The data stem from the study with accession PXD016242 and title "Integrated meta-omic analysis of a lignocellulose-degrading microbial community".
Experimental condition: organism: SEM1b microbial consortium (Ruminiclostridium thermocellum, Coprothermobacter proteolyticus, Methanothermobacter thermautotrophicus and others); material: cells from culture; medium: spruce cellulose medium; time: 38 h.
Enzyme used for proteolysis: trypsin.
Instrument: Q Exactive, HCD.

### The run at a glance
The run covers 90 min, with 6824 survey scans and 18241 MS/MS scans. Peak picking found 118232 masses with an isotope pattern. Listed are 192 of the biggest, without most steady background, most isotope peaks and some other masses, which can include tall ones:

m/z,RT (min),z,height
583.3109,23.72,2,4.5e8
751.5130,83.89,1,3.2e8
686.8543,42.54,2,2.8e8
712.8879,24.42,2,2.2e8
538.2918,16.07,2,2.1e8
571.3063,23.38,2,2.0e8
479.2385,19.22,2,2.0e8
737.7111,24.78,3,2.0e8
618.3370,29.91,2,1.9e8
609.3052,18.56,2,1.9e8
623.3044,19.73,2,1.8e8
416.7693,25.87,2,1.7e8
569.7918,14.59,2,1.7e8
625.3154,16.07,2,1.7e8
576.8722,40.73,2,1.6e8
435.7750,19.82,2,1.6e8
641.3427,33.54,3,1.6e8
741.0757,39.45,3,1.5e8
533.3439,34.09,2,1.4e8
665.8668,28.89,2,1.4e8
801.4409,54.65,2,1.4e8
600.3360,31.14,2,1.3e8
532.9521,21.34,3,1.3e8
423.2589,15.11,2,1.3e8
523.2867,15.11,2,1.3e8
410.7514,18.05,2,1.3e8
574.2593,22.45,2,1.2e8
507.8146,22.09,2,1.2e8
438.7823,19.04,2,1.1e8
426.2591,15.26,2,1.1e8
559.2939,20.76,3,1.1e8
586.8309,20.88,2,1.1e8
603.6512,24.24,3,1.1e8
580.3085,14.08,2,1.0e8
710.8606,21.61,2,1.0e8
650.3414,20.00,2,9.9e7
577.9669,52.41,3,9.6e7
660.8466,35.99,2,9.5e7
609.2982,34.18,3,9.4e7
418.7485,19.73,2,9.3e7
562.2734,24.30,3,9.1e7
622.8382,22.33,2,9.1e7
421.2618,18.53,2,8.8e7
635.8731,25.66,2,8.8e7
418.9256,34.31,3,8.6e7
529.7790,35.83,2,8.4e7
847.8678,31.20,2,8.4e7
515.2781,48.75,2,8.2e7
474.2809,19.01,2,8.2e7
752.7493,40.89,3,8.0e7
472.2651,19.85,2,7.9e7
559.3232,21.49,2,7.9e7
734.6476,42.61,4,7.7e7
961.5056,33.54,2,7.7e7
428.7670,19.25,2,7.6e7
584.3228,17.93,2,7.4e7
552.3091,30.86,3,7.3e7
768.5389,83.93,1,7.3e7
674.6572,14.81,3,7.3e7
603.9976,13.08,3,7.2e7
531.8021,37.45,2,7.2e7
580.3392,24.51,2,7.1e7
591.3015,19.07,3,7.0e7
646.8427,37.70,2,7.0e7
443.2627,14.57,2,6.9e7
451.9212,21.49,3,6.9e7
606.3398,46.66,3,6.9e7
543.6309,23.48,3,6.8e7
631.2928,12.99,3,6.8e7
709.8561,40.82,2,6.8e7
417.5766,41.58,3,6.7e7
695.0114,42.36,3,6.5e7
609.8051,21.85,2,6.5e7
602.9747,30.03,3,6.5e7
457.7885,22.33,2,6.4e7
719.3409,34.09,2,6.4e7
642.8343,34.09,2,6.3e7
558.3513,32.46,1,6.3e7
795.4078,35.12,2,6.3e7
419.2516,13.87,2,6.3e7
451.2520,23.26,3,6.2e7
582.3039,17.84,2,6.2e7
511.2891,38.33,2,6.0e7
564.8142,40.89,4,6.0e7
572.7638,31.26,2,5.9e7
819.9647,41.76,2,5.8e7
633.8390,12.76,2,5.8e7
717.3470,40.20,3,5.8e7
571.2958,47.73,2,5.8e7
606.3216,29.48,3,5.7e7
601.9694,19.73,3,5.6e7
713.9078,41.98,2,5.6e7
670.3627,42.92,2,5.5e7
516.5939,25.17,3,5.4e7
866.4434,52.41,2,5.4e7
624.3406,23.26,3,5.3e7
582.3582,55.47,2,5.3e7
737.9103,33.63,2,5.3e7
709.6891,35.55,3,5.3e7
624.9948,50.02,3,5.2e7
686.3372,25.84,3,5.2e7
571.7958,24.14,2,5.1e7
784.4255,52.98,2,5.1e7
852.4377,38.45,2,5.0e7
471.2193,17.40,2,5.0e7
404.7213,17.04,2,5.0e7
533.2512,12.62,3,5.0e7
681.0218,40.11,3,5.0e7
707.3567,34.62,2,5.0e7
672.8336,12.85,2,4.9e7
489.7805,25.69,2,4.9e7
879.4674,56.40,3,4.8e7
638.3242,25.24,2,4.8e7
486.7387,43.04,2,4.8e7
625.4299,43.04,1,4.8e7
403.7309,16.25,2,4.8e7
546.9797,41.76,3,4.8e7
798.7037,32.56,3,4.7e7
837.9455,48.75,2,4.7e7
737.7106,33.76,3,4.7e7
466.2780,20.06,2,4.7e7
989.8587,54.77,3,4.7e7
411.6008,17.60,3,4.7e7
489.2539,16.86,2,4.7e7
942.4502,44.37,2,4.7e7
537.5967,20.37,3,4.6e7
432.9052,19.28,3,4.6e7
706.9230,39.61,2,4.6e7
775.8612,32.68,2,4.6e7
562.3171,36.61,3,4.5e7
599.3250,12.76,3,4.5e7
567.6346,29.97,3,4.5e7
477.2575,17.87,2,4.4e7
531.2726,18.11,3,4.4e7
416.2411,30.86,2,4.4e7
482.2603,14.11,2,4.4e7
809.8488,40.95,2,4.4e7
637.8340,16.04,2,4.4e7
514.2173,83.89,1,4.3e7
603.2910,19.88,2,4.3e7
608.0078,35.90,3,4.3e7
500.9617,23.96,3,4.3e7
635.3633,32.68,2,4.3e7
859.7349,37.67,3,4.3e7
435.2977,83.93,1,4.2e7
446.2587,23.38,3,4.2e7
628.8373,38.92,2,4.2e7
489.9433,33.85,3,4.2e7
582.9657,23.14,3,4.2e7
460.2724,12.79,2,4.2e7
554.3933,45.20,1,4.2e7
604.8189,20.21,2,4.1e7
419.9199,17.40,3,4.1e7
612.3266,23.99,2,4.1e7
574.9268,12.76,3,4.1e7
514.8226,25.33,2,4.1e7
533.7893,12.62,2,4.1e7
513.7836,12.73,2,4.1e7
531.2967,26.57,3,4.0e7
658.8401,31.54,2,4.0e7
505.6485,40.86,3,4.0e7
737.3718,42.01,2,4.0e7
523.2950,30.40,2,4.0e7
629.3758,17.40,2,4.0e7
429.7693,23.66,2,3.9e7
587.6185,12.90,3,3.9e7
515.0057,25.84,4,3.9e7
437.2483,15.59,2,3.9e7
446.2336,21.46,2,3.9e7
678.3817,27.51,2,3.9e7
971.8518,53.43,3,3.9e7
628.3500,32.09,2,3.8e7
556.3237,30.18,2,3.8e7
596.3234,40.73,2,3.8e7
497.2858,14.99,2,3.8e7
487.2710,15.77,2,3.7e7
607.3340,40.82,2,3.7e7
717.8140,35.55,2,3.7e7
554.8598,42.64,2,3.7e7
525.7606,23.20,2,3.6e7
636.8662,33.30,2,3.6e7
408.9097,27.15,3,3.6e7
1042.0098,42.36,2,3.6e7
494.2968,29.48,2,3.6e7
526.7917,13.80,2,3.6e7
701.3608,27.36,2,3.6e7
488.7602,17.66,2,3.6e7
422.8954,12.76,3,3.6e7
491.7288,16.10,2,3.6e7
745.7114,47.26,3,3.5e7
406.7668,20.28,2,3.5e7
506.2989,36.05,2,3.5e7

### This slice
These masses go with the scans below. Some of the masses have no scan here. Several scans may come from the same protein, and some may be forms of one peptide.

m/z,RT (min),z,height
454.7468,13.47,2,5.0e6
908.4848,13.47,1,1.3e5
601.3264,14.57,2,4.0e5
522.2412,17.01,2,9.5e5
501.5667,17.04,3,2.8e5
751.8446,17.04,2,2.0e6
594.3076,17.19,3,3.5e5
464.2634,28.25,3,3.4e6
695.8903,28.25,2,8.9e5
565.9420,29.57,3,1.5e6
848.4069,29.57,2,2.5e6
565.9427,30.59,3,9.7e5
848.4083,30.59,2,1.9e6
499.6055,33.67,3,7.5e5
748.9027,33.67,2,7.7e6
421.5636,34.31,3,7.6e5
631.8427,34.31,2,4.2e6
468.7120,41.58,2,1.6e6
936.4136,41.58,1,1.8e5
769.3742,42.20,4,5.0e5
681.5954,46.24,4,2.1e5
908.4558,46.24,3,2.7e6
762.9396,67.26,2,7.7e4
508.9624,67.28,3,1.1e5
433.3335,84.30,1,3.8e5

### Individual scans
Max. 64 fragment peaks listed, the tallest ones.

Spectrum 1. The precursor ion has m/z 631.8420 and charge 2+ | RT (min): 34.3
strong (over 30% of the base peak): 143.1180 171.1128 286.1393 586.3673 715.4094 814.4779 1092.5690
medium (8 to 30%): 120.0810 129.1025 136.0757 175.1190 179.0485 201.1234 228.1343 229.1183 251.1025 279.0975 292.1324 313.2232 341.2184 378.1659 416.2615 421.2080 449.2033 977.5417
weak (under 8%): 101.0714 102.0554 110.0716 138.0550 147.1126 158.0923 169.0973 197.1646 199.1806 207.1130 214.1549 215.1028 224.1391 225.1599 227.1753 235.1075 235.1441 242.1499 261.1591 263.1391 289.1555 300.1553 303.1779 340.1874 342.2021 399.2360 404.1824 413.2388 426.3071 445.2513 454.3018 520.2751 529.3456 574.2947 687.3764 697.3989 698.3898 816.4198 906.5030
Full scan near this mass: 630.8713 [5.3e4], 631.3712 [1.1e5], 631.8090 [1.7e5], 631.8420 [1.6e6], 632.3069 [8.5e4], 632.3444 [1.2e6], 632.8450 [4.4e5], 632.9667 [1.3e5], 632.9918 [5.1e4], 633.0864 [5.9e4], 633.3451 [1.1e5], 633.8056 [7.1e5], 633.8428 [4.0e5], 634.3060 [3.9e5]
Match: AVDYVEGILQR (confidence 99%)
Protein: Flavorubredoxin (SAMN05660923_02885, A0A1H3EFA0, Tepidimicrobium xylanilyticum)
Peak assignments: immonium Q 101.07 | immonium E 102.06 | immonium Y 136.08 | a2 143.12 | y1-NH3 158.09 | b2 171.11 | y1 175.12 | internal-IL-CO 199.18 | internal-LQ-CO 214.15 | internal-VD 215.10 | internal-IL 227.18 | internal-YV-CO 235.14 | internal-LQ 242.15 | internal-DY-CO 251.10 | internal-YV 263.14 | internal-DY 279.10 | b3 286.14 | y2 303.18 | internal-VDY 378.17 | y3-NH3 399.24 | internal-EGIL 413.24 | y3 416.26 | a4 421.21 | b4 449.20 | y4 529.35 | y5 586.37 | y6-H2O 697.40 | y6-NH3 698.39 | y6 715.41 | y7 814.48 | y8 977.54 | y9 1092.57
Probably co-isolated: DLAM(ox)EIEGVGGR (2+, m/z 631.81): b2 229.12 | b3 300.16 | y5 445.25 | y6 574.29 | y7 687.38 | y8 816.42

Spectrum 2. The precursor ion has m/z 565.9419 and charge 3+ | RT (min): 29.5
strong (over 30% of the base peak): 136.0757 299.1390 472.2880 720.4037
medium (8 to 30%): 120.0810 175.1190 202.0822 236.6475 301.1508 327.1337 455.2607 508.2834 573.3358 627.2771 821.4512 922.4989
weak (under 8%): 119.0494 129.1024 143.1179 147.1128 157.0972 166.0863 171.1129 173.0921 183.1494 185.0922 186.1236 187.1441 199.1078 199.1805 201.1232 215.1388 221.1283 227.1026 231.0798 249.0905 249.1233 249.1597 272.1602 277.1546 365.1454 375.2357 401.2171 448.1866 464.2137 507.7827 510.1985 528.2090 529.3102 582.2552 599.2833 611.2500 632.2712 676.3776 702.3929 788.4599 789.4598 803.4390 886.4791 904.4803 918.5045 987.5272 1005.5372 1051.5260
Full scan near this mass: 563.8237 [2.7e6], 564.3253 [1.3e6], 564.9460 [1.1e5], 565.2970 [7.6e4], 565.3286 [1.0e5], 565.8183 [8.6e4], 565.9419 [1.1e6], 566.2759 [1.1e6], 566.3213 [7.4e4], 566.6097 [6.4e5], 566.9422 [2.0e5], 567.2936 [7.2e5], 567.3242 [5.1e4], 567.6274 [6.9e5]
Match: YYSNVM(ox)TTFTPSLR (confidence 99%)
Protein: Flavorubredoxin (SAMN05660923_02885, A0A1H3EFA0, Tepidimicrobium xylanilyticum)
Peak assignments: immonium F 120.08 | immonium Y 136.08 | internal-PS-CO 157.10 | internal-TP-CO 171.11 | y1 175.12 | internal-PS 185.09 | internal-TP 199.11 | internal-SL 201.12 | internal-SN 202.08 | internal-TF-CO 221.13 | internal-M(ox)T-H2O 231.08 | y4²⁺ 236.65 | internal-M(ox)T 249.09 | internal-TF 249.12 | a2 299.14 | internal-SNV 301.15 | b2 327.13 | internal-YSN 365.15 | y3 375.24 | internal-SNVM(ox) 448.19 | y4-NH3 455.26 | internal-YSNV 464.21 | y4 472.29 | b4-H2O 510.20 | b4 528.21 | y5 573.34 | a5 599.28 | b5 627.28 | y6-H2O 702.39 | y6 720.40 | y7-H2O 803.44 | y7 821.45 | y8-H2O 904.48 | y8 922.50 | y9-CH4SO 1005.54 | y9-H2O 1051.53

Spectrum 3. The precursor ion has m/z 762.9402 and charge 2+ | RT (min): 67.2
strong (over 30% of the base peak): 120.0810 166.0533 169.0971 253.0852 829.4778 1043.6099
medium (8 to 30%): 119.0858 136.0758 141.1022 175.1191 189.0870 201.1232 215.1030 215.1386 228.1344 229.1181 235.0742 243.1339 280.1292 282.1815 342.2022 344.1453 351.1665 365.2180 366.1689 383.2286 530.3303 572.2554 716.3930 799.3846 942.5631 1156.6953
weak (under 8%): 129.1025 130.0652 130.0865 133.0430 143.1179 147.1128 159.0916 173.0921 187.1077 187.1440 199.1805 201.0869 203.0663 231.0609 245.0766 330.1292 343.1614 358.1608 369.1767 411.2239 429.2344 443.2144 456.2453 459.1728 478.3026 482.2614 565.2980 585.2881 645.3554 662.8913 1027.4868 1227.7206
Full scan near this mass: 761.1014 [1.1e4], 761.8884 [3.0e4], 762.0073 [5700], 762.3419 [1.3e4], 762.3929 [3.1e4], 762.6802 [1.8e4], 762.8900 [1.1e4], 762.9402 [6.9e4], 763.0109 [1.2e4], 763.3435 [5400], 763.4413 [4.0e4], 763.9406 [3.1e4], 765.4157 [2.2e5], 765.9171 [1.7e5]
Match: EAPALTIIADLIER (confidence 99%)
Protein: UDP-glucose 6-dehydrogenase (Cthe_1352, A3DF55, Acetivibrio thermocellus)
Peak assignments: a2 173.09 | y1 175.12 | b2 201.09 | b3-H2O 280.13 | internal-PAL 282.18 | internal-DLI 342.20 | b4-H2O 351.17 | b4 369.18 | internal-PALT 383.23 | b5 482.26 | y4 530.33 | b6-H2O 565.30 | y5 645.36 | y12²⁺ 662.89 | y6 716.39 | y7 829.48 | y8 942.56 | y9 1043.61 | y10 1156.70 | y11 1227.72

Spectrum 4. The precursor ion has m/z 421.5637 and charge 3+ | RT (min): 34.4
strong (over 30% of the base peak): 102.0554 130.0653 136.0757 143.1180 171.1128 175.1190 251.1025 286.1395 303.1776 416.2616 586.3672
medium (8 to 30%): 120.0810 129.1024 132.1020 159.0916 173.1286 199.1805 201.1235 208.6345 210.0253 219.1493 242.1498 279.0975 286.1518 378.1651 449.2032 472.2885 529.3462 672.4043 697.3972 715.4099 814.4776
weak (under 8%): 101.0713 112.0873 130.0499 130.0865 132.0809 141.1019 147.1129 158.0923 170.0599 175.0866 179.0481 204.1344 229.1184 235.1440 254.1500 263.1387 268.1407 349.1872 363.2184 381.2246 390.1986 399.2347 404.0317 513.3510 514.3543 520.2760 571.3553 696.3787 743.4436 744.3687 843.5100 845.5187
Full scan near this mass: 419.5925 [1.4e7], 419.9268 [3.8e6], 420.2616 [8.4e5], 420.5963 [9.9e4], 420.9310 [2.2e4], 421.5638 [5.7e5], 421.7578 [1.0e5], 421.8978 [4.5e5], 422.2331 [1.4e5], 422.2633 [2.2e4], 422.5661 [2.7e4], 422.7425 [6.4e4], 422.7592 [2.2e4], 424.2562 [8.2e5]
The same neutral mass as scan 1, in a different charge state and at about the same time. The peaks in common include that scan's b4, y1, y2, y3, y4, y5, y6 and y7.
Match: AVDYVEGILQR (confidence 99%)
Protein: Flavorubredoxin (SAMN05660923_02885, A0A1H3EFA0, Tepidimicrobium xylanilyticum)
Peak assignments: immonium Q 101.07 | immonium E 102.06 | immonium R-NH3 112.09 | immonium Y 136.08 | a2 143.12 | y1-NH3 158.09 | b2 171.11 | y1 175.12 | internal-VE-CO 201.12 | y3²⁺ 208.63 | internal-VE 229.12 | internal-YV-CO 235.14 | internal-LQ 242.15 | internal-DY-CO 251.10 | internal-YV 263.14 | internal-DY 279.10 | b3 286.14 | y2-NH3 286.15 | y2 303.18 | internal-VDY 378.17 | y3-NH3 399.23 | y3 416.26 | b4 449.20 | y4 529.35 | y5 586.37 | y6-H2O 697.40 | y6 715.41 | y7 814.48

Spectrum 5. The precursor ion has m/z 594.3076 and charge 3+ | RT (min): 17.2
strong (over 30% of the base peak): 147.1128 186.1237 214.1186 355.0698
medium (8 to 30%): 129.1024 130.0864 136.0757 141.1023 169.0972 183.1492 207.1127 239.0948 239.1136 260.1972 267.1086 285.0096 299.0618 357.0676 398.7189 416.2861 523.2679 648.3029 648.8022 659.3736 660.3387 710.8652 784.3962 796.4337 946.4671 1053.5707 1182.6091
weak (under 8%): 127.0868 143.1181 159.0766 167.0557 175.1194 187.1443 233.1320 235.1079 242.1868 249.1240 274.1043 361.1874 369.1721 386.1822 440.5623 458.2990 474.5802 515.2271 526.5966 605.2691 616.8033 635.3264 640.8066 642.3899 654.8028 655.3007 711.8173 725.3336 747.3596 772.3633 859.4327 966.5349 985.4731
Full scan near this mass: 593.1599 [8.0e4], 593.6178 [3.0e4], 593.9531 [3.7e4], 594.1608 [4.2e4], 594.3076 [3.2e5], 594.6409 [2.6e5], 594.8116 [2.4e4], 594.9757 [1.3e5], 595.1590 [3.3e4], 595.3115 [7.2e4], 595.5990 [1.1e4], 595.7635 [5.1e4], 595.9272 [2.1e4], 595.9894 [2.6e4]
Match: NVFTHESGIHQDGVLK (confidence 99%)
Protein: 2-isopropylmalate synthase (leuA, A3DF94, Acetivibrio thermocellus)
Peak assignments: y1-H2O 129.10 | y1-NH3 130.09 | y1 147.11 | a2 186.12 | b2 214.12 | internal-TH 239.11 | y2-H2O 242.19 | internal-FT 249.12 | y2 260.20 | internal-HE 267.11 | internal-ESG 274.10 | b3 361.19 | internal-FTH 386.18 | y7²⁺ 398.72 | y4 416.29 | internal-FTHE 515.23 | y14³⁺ 523.27 | y6 659.37 | y12²⁺ 660.34 | y13²⁺ 710.87 | b13²⁺ 711.82 | y14²⁺ 784.40 | y7 796.43 | y9 966.53 | b9 985.47 | y10 1053.57 | y11 1182.61

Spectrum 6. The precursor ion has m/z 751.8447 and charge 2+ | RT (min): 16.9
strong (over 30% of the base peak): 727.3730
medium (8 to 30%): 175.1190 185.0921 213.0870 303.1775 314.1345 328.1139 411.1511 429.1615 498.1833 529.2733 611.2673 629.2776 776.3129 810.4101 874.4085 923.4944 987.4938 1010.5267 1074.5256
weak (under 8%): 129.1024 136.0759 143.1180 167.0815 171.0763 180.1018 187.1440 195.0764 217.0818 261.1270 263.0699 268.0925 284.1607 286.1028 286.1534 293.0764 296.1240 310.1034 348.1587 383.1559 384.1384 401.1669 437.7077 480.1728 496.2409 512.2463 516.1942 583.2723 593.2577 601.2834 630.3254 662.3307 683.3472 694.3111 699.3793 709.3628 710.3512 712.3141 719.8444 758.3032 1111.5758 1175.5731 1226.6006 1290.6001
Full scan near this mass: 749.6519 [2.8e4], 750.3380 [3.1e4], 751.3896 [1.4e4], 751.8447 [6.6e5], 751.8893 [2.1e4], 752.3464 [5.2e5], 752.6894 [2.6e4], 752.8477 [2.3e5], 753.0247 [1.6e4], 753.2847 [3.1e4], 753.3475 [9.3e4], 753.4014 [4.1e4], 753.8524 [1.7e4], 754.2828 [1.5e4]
Match: DPDTSLM(ox)PTPEQR (confidence 99%)
Protein: Fe-S oxidoreductase (COPRO5265_1239, B5Y9U8, Coprothermobacter proteolyticus)
Peak assignments: y1 175.12 | a2 185.09 | b2-H2O 195.08 | b2 213.09 | internal-DT 217.08 | internal-LM(ox) 261.13 | y2-NH3 286.15 | internal-PDT-H2O 296.12 | y2 303.18 | b3-H2O 310.10 | internal-PDT 314.13 | b3 328.11 | internal-SLM(ox) 348.16 | a4 401.17 | b4-H2O 411.15 | b4 429.16 | y7²⁺ 437.71 | b5-H2O 498.18 | y4-NH3 512.25 | b5 516.19 | y4 529.27 | a6 601.28 | b6-H2O 611.27 | b6 629.28 | y5 630.33 | y6-H2O 709.36 | y6-NH3 710.35 | b7-CH4SO 712.31 | p-CH4SO²⁺ 719.84 | y6 727.37 | b7-H2O 758.30 | b7 776.31 | y7-CH4SO 810.41 | y7 874.41 | y8-CH4SO 923.49 | y8 987.49 | y9-CH4SO 1010.53 | y9 1074.53 | y10-CH4SO 1111.58 | y10 1175.57 | y11-CH4SO 1226.60 | y11 1290.60

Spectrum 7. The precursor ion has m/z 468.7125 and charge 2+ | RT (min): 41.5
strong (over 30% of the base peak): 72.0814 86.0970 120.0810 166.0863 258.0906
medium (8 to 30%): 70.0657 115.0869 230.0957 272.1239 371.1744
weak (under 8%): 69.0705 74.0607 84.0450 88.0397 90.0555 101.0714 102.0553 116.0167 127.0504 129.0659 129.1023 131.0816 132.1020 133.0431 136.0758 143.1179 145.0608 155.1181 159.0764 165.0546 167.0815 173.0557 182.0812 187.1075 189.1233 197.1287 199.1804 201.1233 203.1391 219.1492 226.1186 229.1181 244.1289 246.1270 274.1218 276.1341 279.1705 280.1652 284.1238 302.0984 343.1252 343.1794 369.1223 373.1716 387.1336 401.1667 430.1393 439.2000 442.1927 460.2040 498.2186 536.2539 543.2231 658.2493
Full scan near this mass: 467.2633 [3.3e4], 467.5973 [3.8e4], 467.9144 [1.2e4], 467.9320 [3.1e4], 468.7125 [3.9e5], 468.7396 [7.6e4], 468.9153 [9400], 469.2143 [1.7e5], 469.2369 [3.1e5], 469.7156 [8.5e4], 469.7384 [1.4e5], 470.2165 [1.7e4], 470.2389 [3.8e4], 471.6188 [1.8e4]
Match: GDVEPC(cam)IF (confidence 98%)
Protein: Fe-S oxidoreductase (COPRO5265_1239, B5Y9U8, Coprothermobacter proteolyticus)
Peak assignments: immonium P 70.07 | immonium V 72.08 | immonium E-H2O 84.05 | immonium L/I 86.10 | immonium D 88.04 | immonium E 102.06 | immonium F 120.08 | immonium C(cam) 133.04 | a2 145.06 | y1 166.09 | b2 173.06 | internal-VE-CO 201.12 | internal-VE 229.12 | internal-PC(cam)-CO 230.10 | a3 244.13 | internal-C(cam)I-CO 246.13 | internal-PC(cam) 258.09 | b3 272.12 | internal-C(cam)I 274.12 | y2 279.17 | internal-EPC(cam)-H2O 369.12 | internal-PC(cam)I 371.17 | a4 373.17 | internal-EPC(cam) 387.13 | b4 401.17 | y3 439.20 | b5 498.22 | y4 536.25 | b6 658.25

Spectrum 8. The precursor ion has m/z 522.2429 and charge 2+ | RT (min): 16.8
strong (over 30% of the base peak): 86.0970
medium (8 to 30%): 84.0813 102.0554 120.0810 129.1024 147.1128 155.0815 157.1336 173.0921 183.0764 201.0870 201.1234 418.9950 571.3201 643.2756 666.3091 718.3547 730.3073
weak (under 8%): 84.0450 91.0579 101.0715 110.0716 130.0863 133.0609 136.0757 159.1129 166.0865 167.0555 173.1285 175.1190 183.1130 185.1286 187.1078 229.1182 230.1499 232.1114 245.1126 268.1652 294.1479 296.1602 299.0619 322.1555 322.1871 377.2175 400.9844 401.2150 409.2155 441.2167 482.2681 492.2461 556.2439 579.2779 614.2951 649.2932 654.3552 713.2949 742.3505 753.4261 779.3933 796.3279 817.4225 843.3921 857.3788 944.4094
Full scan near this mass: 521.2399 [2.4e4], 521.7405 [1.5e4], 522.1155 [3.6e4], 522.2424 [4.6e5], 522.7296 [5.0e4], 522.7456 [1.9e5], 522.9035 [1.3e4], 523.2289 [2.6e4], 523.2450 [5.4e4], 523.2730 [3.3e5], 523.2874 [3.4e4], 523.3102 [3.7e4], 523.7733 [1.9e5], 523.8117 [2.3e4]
Match: EALSSDFM(ox)K (confidence 99%)
Protein: Fe-S oxidoreductase (COPRO5265_1239, B5Y9U8, Coprothermobacter proteolyticus)
Peak assignments: immonium E-H2O 84.05 | immonium K-NH3 84.08 | immonium L/I 86.10 | a1 102.06 | immonium F 120.08 | y1-H2O 129.10 | y1-NH3 130.09 | y1 147.11 | internal-AL-CO 157.13 | a2 173.09 | internal-LS-CO 173.13 | b2-H2O 183.08 | internal-LS-H2O 183.11 | internal-AL 185.13 | b2 201.09 | internal-LS 201.12 | y2-CH4SO 230.15 | y2 294.15 | b3-H2O 296.16 | y3-CH4SO 377.22 | y3 441.22 | y4-CH4SO 492.25 | y4 556.24 | y5-CH4SO 579.28 | y5 643.28 | y6-CH4SO 666.31 | y6 730.31 | y7-CH4SO 779.39 | y7 843.39

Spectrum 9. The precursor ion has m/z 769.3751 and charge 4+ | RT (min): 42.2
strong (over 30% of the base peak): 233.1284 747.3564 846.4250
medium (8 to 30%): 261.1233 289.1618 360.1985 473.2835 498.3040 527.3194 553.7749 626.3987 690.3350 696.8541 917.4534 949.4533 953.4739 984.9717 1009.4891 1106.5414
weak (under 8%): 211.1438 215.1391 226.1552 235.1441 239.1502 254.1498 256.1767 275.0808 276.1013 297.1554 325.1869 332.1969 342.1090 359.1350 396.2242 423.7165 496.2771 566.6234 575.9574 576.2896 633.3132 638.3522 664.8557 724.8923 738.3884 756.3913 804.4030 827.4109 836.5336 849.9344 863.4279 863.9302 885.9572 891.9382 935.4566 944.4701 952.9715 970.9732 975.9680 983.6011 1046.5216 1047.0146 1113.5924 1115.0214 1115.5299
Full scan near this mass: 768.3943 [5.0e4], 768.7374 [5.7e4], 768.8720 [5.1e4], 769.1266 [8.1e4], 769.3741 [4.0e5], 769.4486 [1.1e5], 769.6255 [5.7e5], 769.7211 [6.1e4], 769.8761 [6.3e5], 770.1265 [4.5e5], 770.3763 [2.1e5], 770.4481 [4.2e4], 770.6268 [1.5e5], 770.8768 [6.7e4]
Match: VRLEKPLFM(ox)M(ox)DFWGDAPYVGGC(cam)IAGGR (confidence 99%)
Protein: Fe-S oxidoreductase (COPRO5265_1239, B5Y9U8, Coprothermobacter proteolyticus)
Peak assignments: internal-PL 211.14 | internal-KP 226.16 | internal-PY-CO 233.13 | b2-NH3 239.15 | b2 256.18 | internal-PY 261.12 | internal-GGC(cam) 275.08 | y3 289.16 | internal-WGD 359.14 | y4 360.20 | y9²⁺ 423.72 | y5 473.28 | b4 498.30 | y11²⁺ 553.77 | b13³⁺ 575.96 | b13³⁺+i 576.29 | b5 626.40 | y6 633.31 | y7 690.34 | b11²⁺ 696.85 | y8 747.36 | b7 836.53 | y9 846.43 | b13²⁺ 863.43 | b13²⁺+i 863.93 | b14²⁺ 891.94 | b15²⁺ 949.45 | b16-H2O²⁺ 975.97 | b8 983.60 | b16²⁺ 984.97 | y10 1009.49 | y11 1106.54 | b18²⁺ 1115.02 | b18²⁺+i 1115.53

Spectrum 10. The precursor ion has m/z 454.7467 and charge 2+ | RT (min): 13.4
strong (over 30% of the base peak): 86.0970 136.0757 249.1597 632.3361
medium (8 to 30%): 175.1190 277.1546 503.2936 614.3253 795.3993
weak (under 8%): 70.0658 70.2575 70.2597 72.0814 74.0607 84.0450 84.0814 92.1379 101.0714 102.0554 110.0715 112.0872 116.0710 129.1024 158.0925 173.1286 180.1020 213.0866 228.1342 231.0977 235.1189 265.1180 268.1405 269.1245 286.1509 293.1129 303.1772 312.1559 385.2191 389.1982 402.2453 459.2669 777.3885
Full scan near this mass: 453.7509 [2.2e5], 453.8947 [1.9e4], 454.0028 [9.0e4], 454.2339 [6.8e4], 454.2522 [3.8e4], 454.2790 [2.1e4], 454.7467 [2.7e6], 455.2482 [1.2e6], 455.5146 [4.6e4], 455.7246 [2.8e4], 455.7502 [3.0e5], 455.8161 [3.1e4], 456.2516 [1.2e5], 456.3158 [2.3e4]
Match: LYETVQR (confidence 99%)
Protein: Fe-S oxidoreductase (COPRO5265_1239, B5Y9U8, Coprothermobacter proteolyticus)
Peak assignments: immonium V 72.08 | immonium T 74.06 | immonium E-H2O 84.05 | immonium L/I 86.10 | immonium Q 101.07 | immonium E 102.06 | immonium R-NH3 112.09 | immonium Y 136.08 | y1-NH3 158.09 | y1 175.12 | internal-ET-H2O 213.09 | internal-VQ 228.13 | internal-ET 231.10 | a2 249.16 | internal-YE-CO 265.12 | b2 277.15 | y2-NH3 286.15 | internal-YE 293.11 | y2 303.18 | y3-NH3 385.22 | y6-H2O²⁺ 389.20 | y3 402.25 | y4 503.29 | y5-H2O 614.33 | y5 632.34 | y6-H2O 777.39 | y6 795.40

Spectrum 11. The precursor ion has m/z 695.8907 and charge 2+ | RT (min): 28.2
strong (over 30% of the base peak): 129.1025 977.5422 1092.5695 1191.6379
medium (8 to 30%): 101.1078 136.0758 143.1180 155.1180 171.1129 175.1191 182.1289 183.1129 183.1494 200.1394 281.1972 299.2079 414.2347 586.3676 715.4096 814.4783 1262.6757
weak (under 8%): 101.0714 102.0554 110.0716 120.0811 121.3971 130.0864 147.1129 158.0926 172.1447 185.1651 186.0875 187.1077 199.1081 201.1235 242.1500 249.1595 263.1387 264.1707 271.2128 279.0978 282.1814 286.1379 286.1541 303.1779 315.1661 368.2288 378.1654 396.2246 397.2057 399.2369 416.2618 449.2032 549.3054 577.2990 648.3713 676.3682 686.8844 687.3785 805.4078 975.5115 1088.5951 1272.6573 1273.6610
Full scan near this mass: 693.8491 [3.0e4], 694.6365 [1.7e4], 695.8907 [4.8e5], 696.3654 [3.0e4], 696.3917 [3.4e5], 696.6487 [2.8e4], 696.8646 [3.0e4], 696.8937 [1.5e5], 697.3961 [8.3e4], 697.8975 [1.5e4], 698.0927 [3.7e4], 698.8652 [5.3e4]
Relative to scan 1, this peptide measures about 128.10 Da heavier. Recurring here: scan 1's y1, y2, y3, y5, y6, y7, y8 and y9. Moved by the same mass: scan 1's b2 to 299.21 (b3 here), b3 to 414.23 (b4 here), b4 to 577.30 (b5 here).
Match: KAVDYVEGILQR (confidence 99%)
Protein: Flavorubredoxin (SAMN05660923_02885, A0A1H3EFA0, Tepidimicrobium xylanilyticum)
Peak assignments: immonium Q 101.07 | a1 101.11 | immonium E 102.06 | immonium Y 136.08 | internal-AV-CO 143.12 | y1-NH3 158.09 | internal-AV 171.11 | a2 172.14 | y1 175.12 | b2-H2O 182.13 | b2-NH3 183.11 | b2 200.14 | internal-LQ 242.15 | internal-YV 263.14 | a3 271.21 | internal-DY 279.10 | b3-H2O 281.20 | b3-NH3 282.18 | internal-AVD 286.14 | y2-NH3 286.15 | b3 299.21 | y2 303.18 | internal-VDY 378.17 | b4-H2O 396.22 | b4-NH3 397.21 | y3-NH3 399.24 | b4 414.23 | y3 416.26 | internal-AVDY 449.20 | a5 549.31 | b5 577.30 | y5 586.37 | a6 648.37 | b6 676.37 | p-H2O²⁺ 686.88 | p-NH3²⁺ 687.38 | y6 715.41 | b7 805.41 | y7 814.48 | b9 975.51 | y8 977.54 | b10 1088.60 | y9 1092.57 | y10 1191.64 | y11 1262.68

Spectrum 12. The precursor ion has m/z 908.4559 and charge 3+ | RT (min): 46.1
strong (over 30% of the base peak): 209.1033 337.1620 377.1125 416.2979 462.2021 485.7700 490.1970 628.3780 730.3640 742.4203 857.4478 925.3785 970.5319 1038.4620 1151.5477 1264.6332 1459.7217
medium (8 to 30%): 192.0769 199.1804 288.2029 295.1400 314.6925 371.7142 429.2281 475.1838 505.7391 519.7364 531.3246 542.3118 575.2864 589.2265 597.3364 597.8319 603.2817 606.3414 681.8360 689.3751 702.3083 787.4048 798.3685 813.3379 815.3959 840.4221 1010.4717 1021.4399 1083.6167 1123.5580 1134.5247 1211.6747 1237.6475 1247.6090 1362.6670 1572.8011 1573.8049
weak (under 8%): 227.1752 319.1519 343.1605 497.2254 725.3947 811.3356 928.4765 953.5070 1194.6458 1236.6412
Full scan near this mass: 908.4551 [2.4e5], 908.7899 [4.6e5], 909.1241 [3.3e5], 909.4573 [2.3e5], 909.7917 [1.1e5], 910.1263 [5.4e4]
Match: AHQPFDDNLLLPC(triox)QIIDNPDKLR (confidence 90%)
Protein: Fe-S oxidoreductase (COPRO5265_1239, B5Y9U8, Coprothermobacter proteolyticus)
Peak assignments: internal-LL-CO 199.18 | b2 209.10 | internal-LL 227.18 | y2 288.20 | y5²⁺ 314.69 | b3-H2O 319.15 | b3 337.16 | internal-DNL 343.16 | y6²⁺ 371.71 | internal-PC(triox)Q 377.11 | y3 416.30 | y7²⁺ 429.23 | internal-PFDD 475.18 | y8²⁺ 485.77 | internal-LPC(triox)Q 490.20 | b9²⁺ 519.74 | y4 531.32 | y9²⁺ 542.31 | internal-PFDDN 589.23 | y10-H2O²⁺ 597.34 | y10-NH3²⁺ 597.83 | internal-PC(triox)QII 603.28 | y10²⁺ 606.34 | y5 628.38 | y11²⁺ 681.84 | internal-PFDDNL 702.31 | y6-NH3 725.39 | y12²⁺ 730.36 | y6 742.42 | b7 811.34 | y7-NH3 840.42 | y7 857.45 | b8 925.38 | y8-NH3 953.51 | y8 970.53 | a9 1010.47 | b9-NH3 1021.44 | b9 1038.46 | y9 1083.62 | a10 1123.56 | b10-NH3 1134.52 | b10 1151.55 | y10-NH3 1194.65 | y10 1211.67 | a11 1236.64 | a11+i 1237.65 | b11-NH3 1247.61 | b11 1264.63 | y11 1362.67 | y12 1459.72 | y13 1572.80 | y13+i 1573.80

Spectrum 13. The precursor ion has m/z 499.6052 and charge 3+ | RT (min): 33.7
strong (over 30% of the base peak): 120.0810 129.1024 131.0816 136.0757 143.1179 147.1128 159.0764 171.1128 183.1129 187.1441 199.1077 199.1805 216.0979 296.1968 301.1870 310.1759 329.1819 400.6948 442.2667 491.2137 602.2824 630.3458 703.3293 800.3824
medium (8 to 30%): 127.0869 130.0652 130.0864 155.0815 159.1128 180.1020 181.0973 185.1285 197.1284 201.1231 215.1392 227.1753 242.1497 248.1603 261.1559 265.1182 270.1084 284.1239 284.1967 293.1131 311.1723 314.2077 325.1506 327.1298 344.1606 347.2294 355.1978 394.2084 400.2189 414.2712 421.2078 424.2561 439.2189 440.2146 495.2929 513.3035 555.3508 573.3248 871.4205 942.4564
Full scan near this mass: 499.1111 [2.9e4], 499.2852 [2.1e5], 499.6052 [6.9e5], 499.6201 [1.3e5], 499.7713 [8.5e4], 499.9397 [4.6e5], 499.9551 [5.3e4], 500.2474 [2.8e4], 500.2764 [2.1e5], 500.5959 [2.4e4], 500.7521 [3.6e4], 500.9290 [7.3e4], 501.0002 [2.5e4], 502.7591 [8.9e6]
Match: SAGIIIAAPTYEYK (confidence 99%)
Protein: Flavorubredoxin (SAMN05660923_02885, A0A1H3EFA0, Tepidimicrobium xylanilyticum)
Peak assignments: y1-H2O 129.10 | y1-NH3 130.09 | a2 131.08 | immonium Y 136.08 | internal-GI-CO 143.12 | y1 147.11 | b2 159.08 | internal-GI 171.11 | internal-PT-H2O 181.10 | internal-IA 185.13 | internal-PT 199.11 | internal-II-CO 199.18 | b3 216.10 | internal-II 227.18 | internal-AGI 242.15 | internal-TY 265.12 | internal-GII 284.20 | internal-YE 293.11 | a4 301.19 | y2 310.18 | b4-H2O 311.17 | b4 329.18 | y6²⁺ 400.69 | a5 414.27 | y3-H2O 421.21 | b5-H2O 424.26 | y3 439.22 | b5 442.27 | internal-PTYE 491.21 | b6 555.35 | y4 602.28 | y5 703.33 | y6 800.38 | y7 871.42 | y8 942.46

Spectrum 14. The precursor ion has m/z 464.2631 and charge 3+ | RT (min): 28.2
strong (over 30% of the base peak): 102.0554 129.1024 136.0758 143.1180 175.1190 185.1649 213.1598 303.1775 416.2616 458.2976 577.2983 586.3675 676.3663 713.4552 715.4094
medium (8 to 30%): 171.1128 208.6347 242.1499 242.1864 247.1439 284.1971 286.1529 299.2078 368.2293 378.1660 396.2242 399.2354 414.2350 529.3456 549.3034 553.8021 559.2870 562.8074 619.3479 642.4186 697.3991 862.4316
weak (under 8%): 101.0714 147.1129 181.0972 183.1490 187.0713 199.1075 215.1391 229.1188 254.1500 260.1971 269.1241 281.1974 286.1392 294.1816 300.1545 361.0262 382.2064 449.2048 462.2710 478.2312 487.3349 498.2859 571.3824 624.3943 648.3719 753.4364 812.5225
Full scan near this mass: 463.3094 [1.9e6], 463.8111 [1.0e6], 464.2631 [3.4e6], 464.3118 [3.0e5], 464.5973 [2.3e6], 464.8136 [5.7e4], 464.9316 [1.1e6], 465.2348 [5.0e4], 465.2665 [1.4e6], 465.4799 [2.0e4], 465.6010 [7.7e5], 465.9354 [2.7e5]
The same neutral mass as scan 11, in a different charge state and at about the same time. Shared peaks include scan 11's b4, b5, b6, y1, y2, y3, y5 and y6.
Match: KAVDYVEGILQR (confidence 99%)
Protein: Flavorubredoxin (SAMN05660923_02885, A0A1H3EFA0, Tepidimicrobium xylanilyticum)
Peak assignments: immonium Q 101.07 | immonium E 102.06 | immonium Y 136.08 | internal-AV-CO 143.12 | internal-AV 171.11 | y1 175.12 | internal-EG 187.07 | b4-NH3²⁺ 199.11 | y3²⁺ 208.63 | internal-VE 229.12 | internal-LQ 242.15 | b3-H2O 281.20 | internal-GIL 284.20 | internal-AVD 286.14 | y2-NH3 286.15 | b3 299.21 | internal-EGI 300.15 | y2 303.18 | internal-VDY 378.17 | b4-H2O 396.22 | y3-NH3 399.24 | b4 414.24 | y3 416.26 | internal-AVDY 449.20 | y4 529.35 | a5 549.30 | b5-H2O 559.29 | b5 577.30 | y5 586.37 | a6 648.37 | b6 676.37 | y6-H2O 697.40 | y6 715.41 | b8 862.43

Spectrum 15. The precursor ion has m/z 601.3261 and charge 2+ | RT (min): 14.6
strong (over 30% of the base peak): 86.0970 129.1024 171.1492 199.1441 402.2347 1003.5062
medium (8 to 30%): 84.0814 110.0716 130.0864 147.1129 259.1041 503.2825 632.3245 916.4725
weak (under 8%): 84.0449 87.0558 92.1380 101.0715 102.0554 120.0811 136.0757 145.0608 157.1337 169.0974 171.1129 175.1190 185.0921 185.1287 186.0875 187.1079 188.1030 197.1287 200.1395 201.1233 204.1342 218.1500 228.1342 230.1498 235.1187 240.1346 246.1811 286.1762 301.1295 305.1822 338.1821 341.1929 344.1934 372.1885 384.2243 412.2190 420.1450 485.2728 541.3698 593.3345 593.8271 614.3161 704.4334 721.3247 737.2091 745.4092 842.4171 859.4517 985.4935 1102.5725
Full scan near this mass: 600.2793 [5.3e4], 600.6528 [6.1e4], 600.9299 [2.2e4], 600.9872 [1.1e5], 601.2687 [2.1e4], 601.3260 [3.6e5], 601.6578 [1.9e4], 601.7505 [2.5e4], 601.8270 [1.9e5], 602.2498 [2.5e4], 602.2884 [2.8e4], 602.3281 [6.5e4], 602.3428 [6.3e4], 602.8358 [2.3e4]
Match: VVSGNIETPSAK (confidence 99%)
Protein: 2-isopropylmalate synthase (leuA, A3DF94, Acetivibrio thermocellus)
Peak assignments: immonium E-H2O 84.04 | immonium K-NH3 84.08 | immonium L/I 86.10 | immonium N 87.06 | immonium E 102.06 | y1-H2O 129.10 | y1-NH3 130.09 | internal-SG 145.06 | y1 147.11 | internal-VS-H2O 169.10 | a2 171.15 | internal-PS 185.09 | internal-VS 187.11 | b2 199.14 | y2-H2O 200.14 | y2-NH3 201.12 | y2 218.15 | internal-NI 228.13 | internal-SGN 259.10 | b3 286.18 | y3 305.18 | internal-SGNI 372.19 | y4-H2O 384.22 | y4 402.23 | y5-H2O 485.27 | y5 503.28 | y6-H2O 614.32 | y6 632.32 | y7 745.41 | y8 859.45 | y9 916.47 | y10-H2O 985.49 | y10 1003.51 | y11 1102.57

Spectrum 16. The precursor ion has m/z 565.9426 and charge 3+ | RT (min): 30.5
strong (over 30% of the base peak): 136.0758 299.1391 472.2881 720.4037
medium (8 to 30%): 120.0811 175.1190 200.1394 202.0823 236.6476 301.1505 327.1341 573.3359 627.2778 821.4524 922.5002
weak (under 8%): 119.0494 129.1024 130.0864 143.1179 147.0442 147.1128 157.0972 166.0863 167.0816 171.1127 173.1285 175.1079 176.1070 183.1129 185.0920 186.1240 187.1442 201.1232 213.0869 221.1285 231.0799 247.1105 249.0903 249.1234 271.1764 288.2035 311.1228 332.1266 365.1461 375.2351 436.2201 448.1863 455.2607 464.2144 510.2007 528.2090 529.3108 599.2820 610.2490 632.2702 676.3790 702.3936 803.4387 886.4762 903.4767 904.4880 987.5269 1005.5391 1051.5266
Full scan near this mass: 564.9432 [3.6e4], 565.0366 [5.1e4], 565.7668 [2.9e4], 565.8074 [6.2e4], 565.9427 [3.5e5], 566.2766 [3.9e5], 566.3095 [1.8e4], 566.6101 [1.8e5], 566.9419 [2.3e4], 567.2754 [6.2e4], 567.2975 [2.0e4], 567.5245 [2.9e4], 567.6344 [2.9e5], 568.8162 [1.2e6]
Same precursor as scan 2. Recurring here: that scan's y1, y3, y4, y4²⁺, y5, y6, y7 and y8.
Match: YYSNVM(ox)TTFTPSLR (confidence 99%)
Protein: Flavorubredoxin (SAMN05660923_02885, A0A1H3EFA0, Tepidimicrobium xylanilyticum)
Peak assignments: immonium F 120.08 | immonium Y 136.08 | internal-PS-CO 157.10 | internal-PS-H2O 167.08 | internal-SL-CO 173.13 | y1 175.12 | internal-SL-H2O 183.11 | internal-PS 185.09 | internal-SL 201.12 | internal-SN 202.08 | internal-TF-CO 221.13 | internal-M(ox)T-H2O 231.08 | y4²⁺ 236.65 | internal-VM(ox) 247.11 | internal-M(ox)T 249.09 | internal-TF 249.12 | y2-NH3 271.18 | y2 288.20 | a2 299.14 | internal-SNV 301.15 | b2 327.13 | internal-YSN 365.15 | y3 375.24 | internal-SNVM(ox) 448.19 | y4-NH3 455.26 | internal-YSNV 464.21 | y4 472.29 | b4-H2O 510.20 | b4 528.21 | y5 573.34 | a5 599.28 | b5-NH3 610.25 | b5 627.28 | y6-H2O 702.39 | y6 720.40 | y7-H2O 803.44 | y7 821.45 | y8-H2O 904.49 | y8 922.50 | y9-CH4SO 1005.54 | y9-H2O 1051.53

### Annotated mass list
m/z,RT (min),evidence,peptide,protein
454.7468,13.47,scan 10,LYETVQR,Fe-S oxidoreductase (B5Y9U8)
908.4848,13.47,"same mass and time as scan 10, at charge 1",LYETVQR,Fe-S oxidoreductase (B5Y9U8)
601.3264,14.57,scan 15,VVSGNIETPSAK,leuA
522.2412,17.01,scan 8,EALSSDFM(ox)K,Fe-S oxidoreductase (B5Y9U8)
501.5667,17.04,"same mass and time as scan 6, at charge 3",DPDTSLM(ox)PTPEQR,Fe-S oxidoreductase (B5Y9U8)
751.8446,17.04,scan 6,DPDTSLM(ox)PTPEQR,Fe-S oxidoreductase (B5Y9U8)
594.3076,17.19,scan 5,NVFTHESGIHQDGVLK,leuA
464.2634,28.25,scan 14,KAVDYVEGILQR,Flavorubredoxin (A0A1H3EFA0)
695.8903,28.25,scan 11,KAVDYVEGILQR,Flavorubredoxin (A0A1H3EFA0)
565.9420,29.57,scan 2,YYSNVM(ox)TTFTPSLR,Flavorubredoxin (A0A1H3EFA0)
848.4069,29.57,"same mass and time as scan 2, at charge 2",YYSNVM(ox)TTFTPSLR,Flavorubredoxin (A0A1H3EFA0)
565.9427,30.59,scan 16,YYSNVM(ox)TTFTPSLR,Flavorubredoxin (A0A1H3EFA0)
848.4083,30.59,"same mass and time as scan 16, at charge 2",YYSNVM(ox)TTFTPSLR,Flavorubredoxin (A0A1H3EFA0)
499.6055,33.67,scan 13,SAGIIIAAPTYEYK,Flavorubredoxin (A0A1H3EFA0)
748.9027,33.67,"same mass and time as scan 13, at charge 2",SAGIIIAAPTYEYK,Flavorubredoxin (A0A1H3EFA0)
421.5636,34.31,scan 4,AVDYVEGILQR,Flavorubredoxin (A0A1H3EFA0)
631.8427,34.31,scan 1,AVDYVEGILQR,Flavorubredoxin (A0A1H3EFA0)
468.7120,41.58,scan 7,GDVEPC(cam)IF,Fe-S oxidoreductase (B5Y9U8)
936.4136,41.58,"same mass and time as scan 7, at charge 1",GDVEPC(cam)IF,Fe-S oxidoreductase (B5Y9U8)
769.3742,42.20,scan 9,VRLEKPLFM(ox)M(ox)DFWGDAPYVGGC(cam)IAGGR,Fe-S oxidoreductase (B5Y9U8)
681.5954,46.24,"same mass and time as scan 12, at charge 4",AHQPFDDNLLLPC(triox)QIIDNPDKLR,Fe-S oxidoreductase (B5Y9U8)
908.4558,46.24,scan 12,AHQPFDDNLLLPC(triox)QIIDNPDKLR,Fe-S oxidoreductase (B5Y9U8)
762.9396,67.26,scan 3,EAPALTIIADLIER,UDP-glucose 6-dehydrogenase (A3DF55)
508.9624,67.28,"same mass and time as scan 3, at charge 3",EAPALTIIADLIER,UDP-glucose 6-dehydrogenase (A3DF55)
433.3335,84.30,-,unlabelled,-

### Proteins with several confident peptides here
- Scans 1, 2, 4, 11, 13, 14 and 16: 4 peptides of Flavorubredoxin (SAMN05660923_02885, A0A1H3EFA0, Tepidimicrobium xylanilyticum). These scans cover residues 198-211, 272-283 and 308-321 of its 407 residues.
- Scans 5 and 15: 2 peptides of 2-isopropylmalate synthase (leuA, A3DF94, Acetivibrio thermocellus). These scans cover residues 290-305 and 397-408 of its 511 residues.
- Scans 6, 7, 8, 9, 10 and 12: 6 peptides of Fe-S oxidoreductase (COPRO5265_1239, B5Y9U8, Coprothermobacter proteolyticus). These scans cover residues 285-297, 300-333, 342-349, 364-372 and 376-398 of its 477 residues.